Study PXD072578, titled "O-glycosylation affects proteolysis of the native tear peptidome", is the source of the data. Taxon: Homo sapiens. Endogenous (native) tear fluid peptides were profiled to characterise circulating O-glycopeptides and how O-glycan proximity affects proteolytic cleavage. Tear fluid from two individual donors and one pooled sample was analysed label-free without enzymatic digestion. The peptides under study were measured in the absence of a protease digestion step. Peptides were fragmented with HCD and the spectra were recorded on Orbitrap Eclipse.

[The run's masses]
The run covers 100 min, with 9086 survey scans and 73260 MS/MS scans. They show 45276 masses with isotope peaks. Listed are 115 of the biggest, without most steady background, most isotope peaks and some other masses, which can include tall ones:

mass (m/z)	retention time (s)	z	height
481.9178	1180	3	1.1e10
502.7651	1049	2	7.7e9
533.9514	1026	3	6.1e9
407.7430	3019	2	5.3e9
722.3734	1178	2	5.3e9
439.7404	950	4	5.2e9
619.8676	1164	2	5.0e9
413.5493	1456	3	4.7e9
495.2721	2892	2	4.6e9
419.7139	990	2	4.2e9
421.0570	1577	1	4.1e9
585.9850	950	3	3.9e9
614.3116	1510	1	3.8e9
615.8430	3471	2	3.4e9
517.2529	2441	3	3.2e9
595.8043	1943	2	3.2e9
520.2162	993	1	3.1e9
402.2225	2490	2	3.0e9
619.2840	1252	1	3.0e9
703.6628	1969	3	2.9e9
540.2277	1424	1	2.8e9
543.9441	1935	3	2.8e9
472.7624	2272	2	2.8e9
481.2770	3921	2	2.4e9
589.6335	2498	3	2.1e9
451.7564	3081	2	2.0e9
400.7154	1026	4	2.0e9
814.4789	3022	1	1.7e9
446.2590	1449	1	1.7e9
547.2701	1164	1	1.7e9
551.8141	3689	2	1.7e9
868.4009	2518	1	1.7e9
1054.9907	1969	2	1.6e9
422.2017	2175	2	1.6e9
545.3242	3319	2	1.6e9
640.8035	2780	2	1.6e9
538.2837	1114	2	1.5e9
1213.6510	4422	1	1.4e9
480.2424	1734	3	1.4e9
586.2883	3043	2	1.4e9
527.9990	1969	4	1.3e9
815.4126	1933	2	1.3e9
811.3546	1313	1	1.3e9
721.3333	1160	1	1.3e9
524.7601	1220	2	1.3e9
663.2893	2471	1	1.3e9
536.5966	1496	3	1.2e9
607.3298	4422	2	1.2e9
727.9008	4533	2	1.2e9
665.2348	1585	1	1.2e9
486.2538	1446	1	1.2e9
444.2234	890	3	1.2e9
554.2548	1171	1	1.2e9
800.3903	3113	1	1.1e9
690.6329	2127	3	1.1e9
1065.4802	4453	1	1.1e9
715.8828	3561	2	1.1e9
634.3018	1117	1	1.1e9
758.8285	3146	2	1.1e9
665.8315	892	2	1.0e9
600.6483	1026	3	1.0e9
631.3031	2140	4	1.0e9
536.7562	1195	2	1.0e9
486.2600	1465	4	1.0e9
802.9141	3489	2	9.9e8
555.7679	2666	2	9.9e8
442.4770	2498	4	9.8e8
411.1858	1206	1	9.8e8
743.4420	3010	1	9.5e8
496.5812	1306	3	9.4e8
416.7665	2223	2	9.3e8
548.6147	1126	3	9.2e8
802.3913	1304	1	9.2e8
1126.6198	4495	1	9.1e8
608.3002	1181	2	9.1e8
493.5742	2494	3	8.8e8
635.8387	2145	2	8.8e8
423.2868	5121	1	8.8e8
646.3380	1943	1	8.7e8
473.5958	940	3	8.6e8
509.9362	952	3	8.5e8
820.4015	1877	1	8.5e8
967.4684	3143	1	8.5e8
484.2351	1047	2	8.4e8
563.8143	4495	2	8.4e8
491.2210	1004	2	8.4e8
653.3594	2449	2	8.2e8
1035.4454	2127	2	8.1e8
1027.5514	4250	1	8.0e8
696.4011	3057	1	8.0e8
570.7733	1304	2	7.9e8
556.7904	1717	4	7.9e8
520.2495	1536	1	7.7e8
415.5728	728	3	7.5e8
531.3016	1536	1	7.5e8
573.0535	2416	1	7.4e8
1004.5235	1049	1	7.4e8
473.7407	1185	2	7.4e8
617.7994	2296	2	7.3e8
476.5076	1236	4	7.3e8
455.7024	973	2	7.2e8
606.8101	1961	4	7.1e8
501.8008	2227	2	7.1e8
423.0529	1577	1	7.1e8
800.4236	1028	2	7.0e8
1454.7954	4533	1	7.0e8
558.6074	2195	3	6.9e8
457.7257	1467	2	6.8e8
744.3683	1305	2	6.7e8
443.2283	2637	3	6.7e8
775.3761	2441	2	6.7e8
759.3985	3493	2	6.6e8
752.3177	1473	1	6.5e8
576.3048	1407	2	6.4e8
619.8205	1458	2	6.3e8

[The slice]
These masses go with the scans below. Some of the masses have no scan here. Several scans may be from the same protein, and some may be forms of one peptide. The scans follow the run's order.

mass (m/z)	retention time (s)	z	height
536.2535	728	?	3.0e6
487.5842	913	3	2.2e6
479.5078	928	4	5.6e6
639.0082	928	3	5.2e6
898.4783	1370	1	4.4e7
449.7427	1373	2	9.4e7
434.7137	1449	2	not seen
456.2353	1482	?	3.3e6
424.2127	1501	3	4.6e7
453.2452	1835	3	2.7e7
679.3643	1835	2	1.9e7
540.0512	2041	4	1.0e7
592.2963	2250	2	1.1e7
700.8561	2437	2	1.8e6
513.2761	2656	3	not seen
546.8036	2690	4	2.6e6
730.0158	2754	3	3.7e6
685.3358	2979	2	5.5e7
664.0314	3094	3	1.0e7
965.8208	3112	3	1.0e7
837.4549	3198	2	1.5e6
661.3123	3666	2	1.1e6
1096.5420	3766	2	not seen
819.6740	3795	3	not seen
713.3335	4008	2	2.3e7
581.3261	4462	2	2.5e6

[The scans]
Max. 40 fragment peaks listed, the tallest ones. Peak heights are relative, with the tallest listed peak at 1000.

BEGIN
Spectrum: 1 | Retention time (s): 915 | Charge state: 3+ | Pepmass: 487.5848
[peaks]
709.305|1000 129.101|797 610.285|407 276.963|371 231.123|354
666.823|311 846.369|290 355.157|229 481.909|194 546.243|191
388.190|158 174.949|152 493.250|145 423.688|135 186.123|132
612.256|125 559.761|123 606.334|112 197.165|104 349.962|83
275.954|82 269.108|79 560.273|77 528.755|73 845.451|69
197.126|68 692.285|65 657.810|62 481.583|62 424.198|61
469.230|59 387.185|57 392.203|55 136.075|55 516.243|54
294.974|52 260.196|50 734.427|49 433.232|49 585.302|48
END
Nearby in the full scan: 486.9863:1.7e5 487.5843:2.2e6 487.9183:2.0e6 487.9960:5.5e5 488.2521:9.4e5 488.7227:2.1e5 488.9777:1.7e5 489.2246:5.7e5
Peptide: KLTSGKHPNC[Carbamidomethyl]RY
P(correct): 99%
Other contenders: n/a
Protein: Ribonuclease 7 (RNASE7, Q9H1E1)
Ion assignments:
  612.26 y4
  709.31 y5 +P
  355.16 y5^2
  846.37 y6 +H
  423.69 y6^2
  516.24 y8^2 +GK
  559.76 y9^2 +S
  610.29 y10^2 +T
  666.82 y11^2 +L
  692.29 y5-NH3
  734.43 b7-H2O
  481.58 precursor-H2O^3
  481.91 precursor-NH3^3
  186.12 internal GK
  136.08 immonium Y

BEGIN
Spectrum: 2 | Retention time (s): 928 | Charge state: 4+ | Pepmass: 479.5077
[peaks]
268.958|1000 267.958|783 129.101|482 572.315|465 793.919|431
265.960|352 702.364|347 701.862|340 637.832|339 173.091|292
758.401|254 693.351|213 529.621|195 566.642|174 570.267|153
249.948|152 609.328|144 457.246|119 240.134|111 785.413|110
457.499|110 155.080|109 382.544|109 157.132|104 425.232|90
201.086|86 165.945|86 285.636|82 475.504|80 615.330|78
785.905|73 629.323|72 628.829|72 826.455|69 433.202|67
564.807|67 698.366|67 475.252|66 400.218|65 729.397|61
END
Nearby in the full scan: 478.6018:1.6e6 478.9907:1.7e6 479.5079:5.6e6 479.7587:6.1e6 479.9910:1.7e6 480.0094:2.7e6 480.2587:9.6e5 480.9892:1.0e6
Peptide: AEKALQEYRKKHREE
P(correct): 99%
Other contenders: n/a
Protein: Clusterin (CLU, P10909)
Ion assignments:
  433.20 y3 +REE
  570.27 y4 +H
  285.64 y4^2
  698.37 y5 +K
  826.46 y6 +K
  382.54 y8^3 +YR
  637.83 y9^2 +E
  701.86 y10^2 +Q
  758.40 y11^2 +L
  793.92 y12^2 +A
  529.62 y12^3
  572.32 y13^3 +K
  615.33 y14^3 +E
  201.09 b2 +AE
  400.22 b4 +KA
  609.33 b10^2
  564.81 y8-NH3^2
  628.83 y9-H2O^2
  629.32 y9-NH3^2
  693.35 y10-NH3^2
  785.41 y12-NH3^2
  173.09 a2
  475.25 precursor-NH3^4
  475.50 precursor-NH3^4 13C
  702.36 y10^2 13C

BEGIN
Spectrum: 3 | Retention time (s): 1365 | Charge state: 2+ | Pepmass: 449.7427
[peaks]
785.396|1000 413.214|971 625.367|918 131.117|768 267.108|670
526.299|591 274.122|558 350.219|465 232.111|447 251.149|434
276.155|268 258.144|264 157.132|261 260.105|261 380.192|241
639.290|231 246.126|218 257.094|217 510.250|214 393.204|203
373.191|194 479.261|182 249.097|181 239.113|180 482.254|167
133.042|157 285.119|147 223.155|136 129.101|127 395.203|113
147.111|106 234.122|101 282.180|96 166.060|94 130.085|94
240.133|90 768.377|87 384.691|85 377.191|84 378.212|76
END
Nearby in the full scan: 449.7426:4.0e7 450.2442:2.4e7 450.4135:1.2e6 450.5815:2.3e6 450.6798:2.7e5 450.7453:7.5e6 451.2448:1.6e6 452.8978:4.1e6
Peptide: LC[Carbamidomethyl]VLHEK
P(correct): 90%
Other contenders: n/a
Ion assignments:
  147.11 y1 +K
  276.16 y2 +E
  413.21 y3 +H
  526.30 y4 +L
  625.37 y5 +V
  785.40 y6 +C[Carbamidomethyl]
  393.20 y6^2
  274.12 b2 +LC[Carbamidomethyl]
  373.19 b3 +V
  129.10 y1-H2O
  130.09 y1-NH3
  258.14 y2-H2O
  395.20 y3-H2O
  768.38 y6-NH3
  384.69 y6-NH3^2
  246.13 a2
  223.16 internal LH-CO
  232.11 internal C[Carbamidomethyl]V-CO
  239.11 internal HE-CO
  249.10 internal HE-H2O
  251.15 internal LH
  260.11 internal C[Carbamidomethyl]V
  267.11 internal HE
  350.22 internal VLH
  380.19 internal LHE
  479.26 internal VLHE
  510.25 internal C[Carbamidomethyl]VLH
  133.04 immonium C(cam)

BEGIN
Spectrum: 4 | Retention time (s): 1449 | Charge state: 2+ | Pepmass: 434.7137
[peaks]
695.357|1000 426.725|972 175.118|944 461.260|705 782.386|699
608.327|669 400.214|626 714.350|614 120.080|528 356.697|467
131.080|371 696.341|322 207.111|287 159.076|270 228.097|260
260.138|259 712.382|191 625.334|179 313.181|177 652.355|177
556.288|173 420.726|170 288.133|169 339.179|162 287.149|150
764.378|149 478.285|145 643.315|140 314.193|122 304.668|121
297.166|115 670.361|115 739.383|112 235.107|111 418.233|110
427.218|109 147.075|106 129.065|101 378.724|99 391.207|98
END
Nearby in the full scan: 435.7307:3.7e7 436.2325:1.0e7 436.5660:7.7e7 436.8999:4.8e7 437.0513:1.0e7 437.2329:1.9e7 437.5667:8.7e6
Peptide: unknown

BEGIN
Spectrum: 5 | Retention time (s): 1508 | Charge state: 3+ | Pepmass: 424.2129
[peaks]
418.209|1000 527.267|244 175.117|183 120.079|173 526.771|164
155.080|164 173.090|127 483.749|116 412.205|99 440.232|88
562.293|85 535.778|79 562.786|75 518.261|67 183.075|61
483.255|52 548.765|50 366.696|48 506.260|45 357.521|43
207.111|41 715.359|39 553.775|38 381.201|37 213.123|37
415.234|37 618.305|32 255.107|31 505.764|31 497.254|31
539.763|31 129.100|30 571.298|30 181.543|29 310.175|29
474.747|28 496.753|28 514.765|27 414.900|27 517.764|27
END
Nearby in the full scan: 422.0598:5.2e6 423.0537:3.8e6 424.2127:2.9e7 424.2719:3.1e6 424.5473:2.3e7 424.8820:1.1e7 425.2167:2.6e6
Peptide: EAAAAAATTPAPTAG
P(correct): 40%
Other contenders: n/a
Protein: Serum response factor (SRF, P11831), if the peptide is right
Ion assignments:
  715.36 y8
  357.52 y13^3
  381.20 y14^3 +A
  183.08 b2-H2O
  173.09 a2
  418.21 precursor-H2O^3

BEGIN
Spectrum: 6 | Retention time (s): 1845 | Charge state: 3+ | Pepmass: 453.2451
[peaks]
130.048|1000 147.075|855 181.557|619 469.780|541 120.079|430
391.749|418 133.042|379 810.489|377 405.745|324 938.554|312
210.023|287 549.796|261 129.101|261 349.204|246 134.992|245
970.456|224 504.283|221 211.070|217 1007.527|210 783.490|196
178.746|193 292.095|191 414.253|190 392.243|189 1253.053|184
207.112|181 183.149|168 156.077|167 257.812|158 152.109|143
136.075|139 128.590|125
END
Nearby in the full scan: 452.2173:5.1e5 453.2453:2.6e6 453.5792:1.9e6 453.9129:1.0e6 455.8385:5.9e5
Peptide: IKRDSPIQC[Carbamidomethyl]IQ
P(correct): 90%
Other contenders: n/a
Protein: Lactotransferrin (LTF, P02788)
Ion assignments:
  147.08 y1 +Q
  349.20 b6^2
  810.49 b7 +I
  405.75 b7^2
  938.55 b8 +Q
  469.78 b8^2
  549.80 b9^2 +C[Carbamidomethyl]
  130.05 y1-NH3

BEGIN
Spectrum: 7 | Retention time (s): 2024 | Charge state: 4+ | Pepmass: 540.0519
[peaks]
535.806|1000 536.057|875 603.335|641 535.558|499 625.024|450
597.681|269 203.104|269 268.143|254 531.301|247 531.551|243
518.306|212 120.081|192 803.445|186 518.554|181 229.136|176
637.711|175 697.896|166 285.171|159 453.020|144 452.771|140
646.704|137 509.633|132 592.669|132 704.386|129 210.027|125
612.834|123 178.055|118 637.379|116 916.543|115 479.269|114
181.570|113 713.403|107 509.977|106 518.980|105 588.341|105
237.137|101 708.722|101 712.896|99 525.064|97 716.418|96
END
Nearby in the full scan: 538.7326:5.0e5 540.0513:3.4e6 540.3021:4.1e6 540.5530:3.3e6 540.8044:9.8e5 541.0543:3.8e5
Peptide: no confident match

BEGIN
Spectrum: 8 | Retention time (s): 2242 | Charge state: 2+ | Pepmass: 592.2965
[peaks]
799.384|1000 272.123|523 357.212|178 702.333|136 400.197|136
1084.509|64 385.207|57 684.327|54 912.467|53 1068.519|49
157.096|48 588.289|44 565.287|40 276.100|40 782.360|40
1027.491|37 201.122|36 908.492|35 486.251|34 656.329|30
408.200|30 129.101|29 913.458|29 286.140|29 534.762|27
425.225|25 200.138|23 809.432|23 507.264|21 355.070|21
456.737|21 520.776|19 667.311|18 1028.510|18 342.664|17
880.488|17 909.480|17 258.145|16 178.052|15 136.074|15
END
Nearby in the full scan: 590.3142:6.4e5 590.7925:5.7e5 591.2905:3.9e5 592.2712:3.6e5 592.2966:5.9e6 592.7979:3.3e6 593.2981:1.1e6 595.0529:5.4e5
Peptide: VGDLPNGRVC[Carbamidomethyl]P
P(correct): 99%
Other contenders: n/a
Protein: Mucin-like protein 1 (MUCL1, Q96DR8)
Ion assignments:
  276.10 y2 +C[Carbamidomethyl]P
  588.29 y5 +GRV
  702.33 y6 +N
  799.38 y7 +P
  400.20 y7^2
  912.47 y8 +L
  456.74 y8^2
  1027.49 y9 +D
  1084.51 y10 +G
  157.10 b2 +VG
  272.12 b3 +D
  385.21 b4 +L
  809.43 b8
  908.49 b9 +V
  1068.52 b10 +C[Carbamidomethyl]
  534.76 b10^2
  286.14 y5-NH3^2
  782.36 y7-NH3
  129.10 a2
  357.21 a4
  425.23 internal PNGR

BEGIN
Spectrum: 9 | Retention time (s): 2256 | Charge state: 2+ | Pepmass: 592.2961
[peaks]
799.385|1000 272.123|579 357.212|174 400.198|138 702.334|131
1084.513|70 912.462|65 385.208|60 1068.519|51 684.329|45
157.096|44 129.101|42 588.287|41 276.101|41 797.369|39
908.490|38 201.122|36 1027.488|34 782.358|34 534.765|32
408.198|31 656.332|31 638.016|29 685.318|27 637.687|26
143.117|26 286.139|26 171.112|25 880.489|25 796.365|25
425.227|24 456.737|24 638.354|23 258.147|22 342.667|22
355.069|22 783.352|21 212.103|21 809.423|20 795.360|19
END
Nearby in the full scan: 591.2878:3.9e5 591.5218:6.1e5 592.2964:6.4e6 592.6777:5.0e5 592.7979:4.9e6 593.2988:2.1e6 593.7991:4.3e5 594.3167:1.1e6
The same precursor as scan 8 and at about the same time. Shared peaks include that scan's y5, y6, y7, y7^2, y8, y8^2, y9 and y10.
Peptide: VGDLPNGRVC[Carbamidomethyl]P
P(correct): 99%
Other contenders: n/a
Protein: Mucin-like protein 1 (MUCL1, Q96DR8)
Ion assignments:
  276.10 y2 +C[Carbamidomethyl]P
  588.29 y5 +GRV
  702.33 y6 +N
  799.39 y7 +P
  400.20 y7^2
  912.46 y8 +L
  456.74 y8^2
  1027.49 y9 +D
  1084.51 y10 +G
  157.10 b2 +VG
  272.12 b3 +D
  385.21 b4 +L
  809.42 b8
  908.49 b9 +V
  1068.52 b10 +C[Carbamidomethyl]
  534.77 b10^2
  286.14 y5-NH3^2
  782.36 y7-NH3
  129.10 a2
  357.21 a4
  212.10 internal PN
  425.23 internal PNGR

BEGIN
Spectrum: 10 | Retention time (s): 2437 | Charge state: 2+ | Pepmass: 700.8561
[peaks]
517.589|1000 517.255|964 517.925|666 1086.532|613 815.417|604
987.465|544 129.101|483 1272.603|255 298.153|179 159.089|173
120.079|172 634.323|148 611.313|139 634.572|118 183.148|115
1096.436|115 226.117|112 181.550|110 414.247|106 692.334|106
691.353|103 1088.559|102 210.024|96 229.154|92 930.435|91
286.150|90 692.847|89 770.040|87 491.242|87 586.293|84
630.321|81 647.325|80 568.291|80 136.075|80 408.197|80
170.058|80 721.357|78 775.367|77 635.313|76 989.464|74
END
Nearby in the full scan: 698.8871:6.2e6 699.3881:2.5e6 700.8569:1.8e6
Peptide: KWVGDLPNGRVC[Carbamidomethyl]
P(correct): 99%
Other contenders: n/a
Protein: Mucin-like protein 1 (MUCL1, Q96DR8)
Ion assignments:
  491.24 y4
  815.42 y7 +LPN
  930.44 y8 +D
  987.47 y9 +G
  1086.53 y10 +V
  1272.60 y11 +W
  414.25 b3 +KWV
  586.29 b5 +GD
  298.15 b2-NH3
  568.29 b5-H2O
  692.33 precursor-NH3^2
  159.09 immonium W

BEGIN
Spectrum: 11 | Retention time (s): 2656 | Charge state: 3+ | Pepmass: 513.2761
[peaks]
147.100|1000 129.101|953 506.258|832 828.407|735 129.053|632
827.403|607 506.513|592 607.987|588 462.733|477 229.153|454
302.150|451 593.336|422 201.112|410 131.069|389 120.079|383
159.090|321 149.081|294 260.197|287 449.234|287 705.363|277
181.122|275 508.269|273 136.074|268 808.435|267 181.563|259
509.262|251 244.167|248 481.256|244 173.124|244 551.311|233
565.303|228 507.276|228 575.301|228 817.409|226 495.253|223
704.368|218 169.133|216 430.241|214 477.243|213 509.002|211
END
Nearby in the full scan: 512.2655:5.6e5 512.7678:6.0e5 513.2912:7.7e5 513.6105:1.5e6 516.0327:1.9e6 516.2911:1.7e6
Peptide: KPKGMTSSQWFKI
P(correct): 90%
Other contenders: n/a
Protein: Ribonuclease 7 (RNASE7, Q9H1E1)
Ion assignments:
  260.20 y2 +KI
  593.34 y4 +WF
  808.44 y6 +SQ
  705.36 y12^2
  817.41 b8
  704.37 y5-NH3
  507.28 precursor-H2O^3
  120.08 immonium F
  159.09 immonium W

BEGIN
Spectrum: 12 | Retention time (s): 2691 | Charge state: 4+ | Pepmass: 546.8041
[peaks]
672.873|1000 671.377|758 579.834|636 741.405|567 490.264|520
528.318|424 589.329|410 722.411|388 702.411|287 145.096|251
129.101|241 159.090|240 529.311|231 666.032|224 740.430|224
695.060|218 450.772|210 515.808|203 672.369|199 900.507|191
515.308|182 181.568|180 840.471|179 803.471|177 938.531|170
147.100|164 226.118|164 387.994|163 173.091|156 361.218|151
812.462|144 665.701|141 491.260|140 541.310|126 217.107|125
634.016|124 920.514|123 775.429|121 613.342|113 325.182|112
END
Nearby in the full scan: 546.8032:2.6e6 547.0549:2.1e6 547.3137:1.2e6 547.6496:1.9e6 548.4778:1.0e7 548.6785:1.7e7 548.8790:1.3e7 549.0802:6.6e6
Peptide: TAIRNGQVWEESLKRLRQ
P(correct): 90%
Other contenders: n/a
Protein: Lactoperoxidase (LPO, P22079)
Ion assignments:
  515.31 y8^2
  579.83 y9^2 +E
  672.87 y10^2 +W
  722.41 y11^2 +V
  671.38 y16^3
  695.06 y17^3 +A
  173.09 b2 +TA
  613.34 b6
  741.41 b7 +Q
  840.47 b8 +V
  145.10 a2
  159.09 immonium W
  515.81 y8^2 13C
Likely co-fragmented peptide: KVPQVSTPTLVEVSR (3+), giving y3 361.22, y4 490.26, y5 589.33, y6 702.41, b7 740.43, b9 938.53

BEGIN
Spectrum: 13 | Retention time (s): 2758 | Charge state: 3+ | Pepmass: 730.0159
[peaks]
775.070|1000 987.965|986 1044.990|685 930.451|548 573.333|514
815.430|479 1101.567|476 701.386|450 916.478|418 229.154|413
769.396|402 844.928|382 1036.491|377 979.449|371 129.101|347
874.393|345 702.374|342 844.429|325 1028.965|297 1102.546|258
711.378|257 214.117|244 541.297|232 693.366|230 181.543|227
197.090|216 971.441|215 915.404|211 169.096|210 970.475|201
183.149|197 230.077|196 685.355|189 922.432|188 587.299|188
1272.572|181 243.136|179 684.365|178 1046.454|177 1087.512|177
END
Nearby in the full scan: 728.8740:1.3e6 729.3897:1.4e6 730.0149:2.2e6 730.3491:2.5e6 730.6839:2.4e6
Peptide: VNDGDMRLADGGATNQGRVEI
P(correct): 99%
Other contenders: n/a
Protein: Galectin-3-binding protein (LGALS3BP, Q08380)
Ion assignments:
  573.33 y5
  701.39 y6 +Q
  815.43 y7 +N
  916.48 y8 +T
  1101.57 y11 +GGA
  844.43 y16^2
  930.45 y18^2 +GD
  987.97 y19^2 +D
  1044.99 y20^2 +N
  214.12 b2 +VN
  1272.57 b13
  1028.97 b20^2
  243.14 y2-H2O
  684.37 y6-NH3
  979.45 y19-NH3^2
  1036.49 y20-NH3^2
  197.09 b2-NH3
  230.08 internal ND
  844.93 y16^2 13C

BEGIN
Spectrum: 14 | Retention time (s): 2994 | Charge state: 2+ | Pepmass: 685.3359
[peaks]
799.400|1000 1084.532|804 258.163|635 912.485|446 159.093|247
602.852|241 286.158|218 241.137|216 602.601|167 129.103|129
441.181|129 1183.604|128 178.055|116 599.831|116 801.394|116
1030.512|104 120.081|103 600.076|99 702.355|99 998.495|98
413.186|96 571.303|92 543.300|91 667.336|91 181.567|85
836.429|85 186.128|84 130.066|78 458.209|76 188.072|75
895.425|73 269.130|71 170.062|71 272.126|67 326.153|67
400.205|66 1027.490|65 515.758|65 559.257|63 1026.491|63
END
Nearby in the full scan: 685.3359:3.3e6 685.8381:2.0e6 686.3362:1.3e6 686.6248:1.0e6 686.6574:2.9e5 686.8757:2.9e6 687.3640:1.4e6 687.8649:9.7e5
Compared with scan 8, this peptide measures about 186.08 Da heavier. Shared peaks include that scan's y7, y7^2, y8 and y10. Shifted by that mass: scan 8's b3 to 458.21 (b4 here).
Peptide: WVGDLPNGRVC[Carbamidomethyl]P
P(correct): 90%
Other contenders: n/a
Protein: Mucin-like protein 1 (MUCL1, Q96DR8)
Ion assignments:
  799.40 y7
  400.21 y7^2
  912.49 y8 +L
  1084.53 y10 +GD
  1183.60 y11 +V
  286.16 b2 +WV
  458.21 b4 +GD
  258.16 a2
  269.13 internal PNG
  272.13 internal VGD
  159.09 immonium W

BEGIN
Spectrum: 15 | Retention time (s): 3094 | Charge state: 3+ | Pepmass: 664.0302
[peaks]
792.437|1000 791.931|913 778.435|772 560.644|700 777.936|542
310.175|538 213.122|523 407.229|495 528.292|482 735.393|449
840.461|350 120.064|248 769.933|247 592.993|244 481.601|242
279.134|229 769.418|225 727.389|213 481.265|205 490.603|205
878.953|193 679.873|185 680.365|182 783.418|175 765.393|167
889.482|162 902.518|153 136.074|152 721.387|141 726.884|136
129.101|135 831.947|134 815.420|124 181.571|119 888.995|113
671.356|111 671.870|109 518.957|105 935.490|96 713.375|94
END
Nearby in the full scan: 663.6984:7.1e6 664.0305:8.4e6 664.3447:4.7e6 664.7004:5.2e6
Peptide: no peptide assigned

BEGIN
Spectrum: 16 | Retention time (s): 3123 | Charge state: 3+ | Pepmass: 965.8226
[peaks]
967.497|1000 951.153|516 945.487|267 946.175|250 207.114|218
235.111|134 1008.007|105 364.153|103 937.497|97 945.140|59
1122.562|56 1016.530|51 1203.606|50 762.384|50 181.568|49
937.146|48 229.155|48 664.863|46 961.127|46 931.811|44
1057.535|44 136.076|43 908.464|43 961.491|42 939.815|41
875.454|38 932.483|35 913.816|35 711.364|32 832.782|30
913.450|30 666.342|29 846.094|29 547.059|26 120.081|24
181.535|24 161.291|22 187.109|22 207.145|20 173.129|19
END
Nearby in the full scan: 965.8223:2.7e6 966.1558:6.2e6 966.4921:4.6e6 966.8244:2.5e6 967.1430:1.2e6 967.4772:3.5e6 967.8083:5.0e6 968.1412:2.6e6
Peptide: unknown

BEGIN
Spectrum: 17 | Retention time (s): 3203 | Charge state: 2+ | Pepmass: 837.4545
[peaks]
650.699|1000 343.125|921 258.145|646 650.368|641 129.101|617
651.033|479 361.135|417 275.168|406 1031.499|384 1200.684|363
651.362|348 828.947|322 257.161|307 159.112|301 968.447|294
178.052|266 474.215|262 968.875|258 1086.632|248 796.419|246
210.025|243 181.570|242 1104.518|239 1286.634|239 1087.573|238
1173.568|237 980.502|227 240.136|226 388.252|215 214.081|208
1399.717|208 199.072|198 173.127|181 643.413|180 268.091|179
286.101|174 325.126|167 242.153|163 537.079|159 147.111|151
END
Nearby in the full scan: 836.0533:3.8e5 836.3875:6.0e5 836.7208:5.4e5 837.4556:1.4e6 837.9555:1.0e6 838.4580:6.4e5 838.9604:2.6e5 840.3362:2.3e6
Peptide: [Acetyl]-SSSGLNSEKVAALIQK
P(correct): 99%
Other contenders: n/a
Protein: Bleomycin hydrolase (BLMH, Q13867)
Ion assignments:
  147.11 y1 +K
  275.17 y2 +Q
  388.25 y3 +I
  643.41 y6 +AAL
  1086.63 y10
  1200.68 y11 +N
  361.14 b4
  474.22 b5 +L
  1031.50 b10
  1173.57 b12 +AA
  1286.63 b13 +L
  1399.72 b14 +I
  129.10 y1-H2O
  258.15 y2-NH3
  199.07 b2-H2O
  286.10 b3-H2O
  343.13 b4-H2O
  828.95 precursor-NH3^2

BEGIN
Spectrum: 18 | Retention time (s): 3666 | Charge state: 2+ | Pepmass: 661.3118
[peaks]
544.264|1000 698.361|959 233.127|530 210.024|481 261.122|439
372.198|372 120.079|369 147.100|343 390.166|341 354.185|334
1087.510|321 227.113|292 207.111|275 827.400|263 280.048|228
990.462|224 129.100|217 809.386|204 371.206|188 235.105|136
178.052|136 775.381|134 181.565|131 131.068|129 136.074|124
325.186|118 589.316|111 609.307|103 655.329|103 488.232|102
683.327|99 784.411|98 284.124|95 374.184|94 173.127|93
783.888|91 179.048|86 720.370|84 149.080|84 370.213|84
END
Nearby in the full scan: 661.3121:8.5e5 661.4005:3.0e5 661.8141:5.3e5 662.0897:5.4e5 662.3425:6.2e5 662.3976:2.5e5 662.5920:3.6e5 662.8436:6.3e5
Peptide: FSPYEPLNFHA
P(correct): 99%
Other contenders: n/a
Protein: Clusterin (CLU, P10909)
Ion assignments:
  227.11 y2 +HA
  374.18 y3 +F
  488.23 y4 +N
  698.36 y6 +PL
  827.40 y7 +E
  990.46 y8 +Y
  1087.51 y9 +P
  544.26 y9^2
  235.11 b2 +FS
  809.39 y7-H2O
  207.11 a2
  233.13 internal PY-CO
  261.12 internal PY
  325.19 internal PLN
  390.17 internal PYE
  609.31 internal PLNFH
  120.08 immonium F
  136.07 immonium Y

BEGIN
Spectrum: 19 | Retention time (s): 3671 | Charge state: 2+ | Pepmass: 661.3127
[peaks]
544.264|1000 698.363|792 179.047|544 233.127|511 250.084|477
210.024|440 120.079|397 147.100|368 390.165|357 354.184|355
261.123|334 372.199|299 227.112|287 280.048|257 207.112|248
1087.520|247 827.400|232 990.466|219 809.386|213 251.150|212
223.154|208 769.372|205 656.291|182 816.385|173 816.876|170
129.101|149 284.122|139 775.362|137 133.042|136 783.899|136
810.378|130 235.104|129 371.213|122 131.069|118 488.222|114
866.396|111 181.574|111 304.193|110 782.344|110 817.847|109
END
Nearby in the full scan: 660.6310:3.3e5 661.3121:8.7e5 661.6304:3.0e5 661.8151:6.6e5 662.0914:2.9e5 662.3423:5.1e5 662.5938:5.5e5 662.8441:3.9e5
Same precursor as scan 18 and at about the same time. Recurring here: scan 18's b2, y2, y4, y6, y7, y8, y9 and y9^2.
Peptide: FSPYEPLNFHA
P(correct): 99%
Other contenders: n/a
Protein: Clusterin (CLU, P10909)
Ion assignments:
  227.11 y2 +HA
  488.22 y4 +NF
  698.36 y6 +PL
  827.40 y7 +E
  990.47 y8 +Y
  1087.52 y9 +P
  544.26 y9^2
  235.10 b2 +FS
  809.39 y7-H2O
  810.38 y7-NH3
  816.39 b7-H2O
  207.11 a2
  390.17 internal PYE
  120.08 immonium F

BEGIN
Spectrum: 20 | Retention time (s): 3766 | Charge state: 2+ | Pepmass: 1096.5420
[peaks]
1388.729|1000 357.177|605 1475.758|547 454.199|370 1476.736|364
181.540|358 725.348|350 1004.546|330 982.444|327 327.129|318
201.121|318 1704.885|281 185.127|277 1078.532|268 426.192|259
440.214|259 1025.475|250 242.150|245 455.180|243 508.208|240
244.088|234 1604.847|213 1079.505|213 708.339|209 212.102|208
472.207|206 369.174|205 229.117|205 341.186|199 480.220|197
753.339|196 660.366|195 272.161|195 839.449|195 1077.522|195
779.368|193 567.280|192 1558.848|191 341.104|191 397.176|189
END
Peptide: DIQMTQSPSSLSASVGDRVTI
P(correct): 90%
Other contenders: n/a
Protein: Immunoglobulin kappa variable 1D-16 (IGKV1D-16, P01601) (or a close relative)
Ion assignments:
  660.37 y6
  1004.55 y10
  1388.73 y14
  1475.76 y15 +S
  1704.89 y17 +TQ
  229.12 b2 +DI
  357.18 b3 +Q
  201.12 a2
  272.16 internal LSA

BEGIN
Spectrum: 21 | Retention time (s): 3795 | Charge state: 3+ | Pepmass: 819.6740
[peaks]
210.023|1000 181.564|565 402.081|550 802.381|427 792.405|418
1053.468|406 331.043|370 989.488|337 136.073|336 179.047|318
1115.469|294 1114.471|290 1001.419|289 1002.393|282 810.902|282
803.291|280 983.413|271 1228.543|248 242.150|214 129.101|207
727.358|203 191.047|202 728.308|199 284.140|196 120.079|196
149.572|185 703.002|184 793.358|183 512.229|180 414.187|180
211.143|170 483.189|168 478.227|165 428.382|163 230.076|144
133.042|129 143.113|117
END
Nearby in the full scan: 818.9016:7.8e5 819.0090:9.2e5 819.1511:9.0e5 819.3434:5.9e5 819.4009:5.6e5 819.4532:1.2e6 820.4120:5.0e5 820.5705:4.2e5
Peptide: unassigned

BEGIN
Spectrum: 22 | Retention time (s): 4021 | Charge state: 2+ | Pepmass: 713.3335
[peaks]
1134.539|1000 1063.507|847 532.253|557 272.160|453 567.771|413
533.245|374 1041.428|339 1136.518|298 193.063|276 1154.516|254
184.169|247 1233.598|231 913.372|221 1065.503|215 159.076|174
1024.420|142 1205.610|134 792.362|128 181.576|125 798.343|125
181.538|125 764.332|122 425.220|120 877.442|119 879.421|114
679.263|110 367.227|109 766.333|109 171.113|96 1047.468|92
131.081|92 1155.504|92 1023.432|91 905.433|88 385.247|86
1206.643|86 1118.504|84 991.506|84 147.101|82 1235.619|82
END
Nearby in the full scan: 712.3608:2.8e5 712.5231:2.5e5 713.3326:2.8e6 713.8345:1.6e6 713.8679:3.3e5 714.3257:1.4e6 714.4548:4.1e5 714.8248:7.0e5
Peptide: no reliable match

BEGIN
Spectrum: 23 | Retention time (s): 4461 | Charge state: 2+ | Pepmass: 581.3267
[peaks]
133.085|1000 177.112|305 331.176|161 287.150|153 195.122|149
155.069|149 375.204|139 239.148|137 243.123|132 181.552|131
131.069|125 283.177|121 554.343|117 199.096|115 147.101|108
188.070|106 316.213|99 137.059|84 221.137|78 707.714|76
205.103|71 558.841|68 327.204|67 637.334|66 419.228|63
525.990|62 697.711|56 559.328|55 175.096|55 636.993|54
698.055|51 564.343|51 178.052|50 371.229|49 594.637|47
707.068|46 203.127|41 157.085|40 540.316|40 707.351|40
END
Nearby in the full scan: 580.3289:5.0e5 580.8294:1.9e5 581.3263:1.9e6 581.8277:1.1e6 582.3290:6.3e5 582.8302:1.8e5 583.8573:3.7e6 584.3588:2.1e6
Peptide: unidentified

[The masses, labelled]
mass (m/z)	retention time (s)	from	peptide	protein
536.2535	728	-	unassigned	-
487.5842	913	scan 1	KLTSGKHPNC[Carbamidomethyl]RY	RNASE7
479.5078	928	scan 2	AEKALQEYRKKHREE	CLU
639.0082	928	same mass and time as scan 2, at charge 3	AEKALQEYRKKHREE	CLU
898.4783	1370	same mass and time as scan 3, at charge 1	LC[Carbamidomethyl]VLHEK	-
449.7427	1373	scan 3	LC[Carbamidomethyl]VLHEK	-
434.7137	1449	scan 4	unassigned	-
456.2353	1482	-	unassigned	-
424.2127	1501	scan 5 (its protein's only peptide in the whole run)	EAAAAAATTPAPTAG (only a guess)	SRF, if the peptide is right (rests on one peptide)
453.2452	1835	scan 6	IKRDSPIQC[Carbamidomethyl]IQ	LTF
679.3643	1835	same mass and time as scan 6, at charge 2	IKRDSPIQC[Carbamidomethyl]IQ	LTF
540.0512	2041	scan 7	unassigned	-
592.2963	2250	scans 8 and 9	VGDLPNGRVC[Carbamidomethyl]P	MUCL1
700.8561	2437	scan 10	KWVGDLPNGRVC[Carbamidomethyl]	MUCL1
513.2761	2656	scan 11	KPKGMTSSQWFKI	RNASE7
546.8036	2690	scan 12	TAIRNGQVWEESLKRLRQ	LPO
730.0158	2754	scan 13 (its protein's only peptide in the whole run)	VNDGDMRLADGGATNQGRVEI	LGALS3BP (rests on one peptide)
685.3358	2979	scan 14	WVGDLPNGRVC[Carbamidomethyl]P	MUCL1
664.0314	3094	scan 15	unassigned	-
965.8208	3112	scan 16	unassigned	-
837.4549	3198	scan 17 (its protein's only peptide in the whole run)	[Acetyl]-SSSGLNSEKVAALIQK	BLMH (rests on one peptide)
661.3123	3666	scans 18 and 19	FSPYEPLNFHA	CLU
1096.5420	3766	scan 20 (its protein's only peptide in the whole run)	DIQMTQSPSSLSASVGDRVTI	IGKV1D-16 (or a close relative) (rests on one peptide)
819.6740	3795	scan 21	unassigned	-
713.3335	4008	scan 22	unassigned	-
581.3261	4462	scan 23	unassigned	-

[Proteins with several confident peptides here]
- Scans 1 and 11: 2 peptides of Ribonuclease 7 (RNASE7, Q9H1E1). These scans cover residues 29-41 and 110-121 of its 156 residues.
- Scans 2, 18 and 19: 2 peptides of Clusterin (CLU, P10909). These scans cover residues 232-242 and 435-449 of its 449 residues.
- Scans 8, 9, 10 and 14: 3 peptides of Mucin-like protein 1 (MUCL1, Q96DR8). These scans cover residues 78-90 of its 90 residues.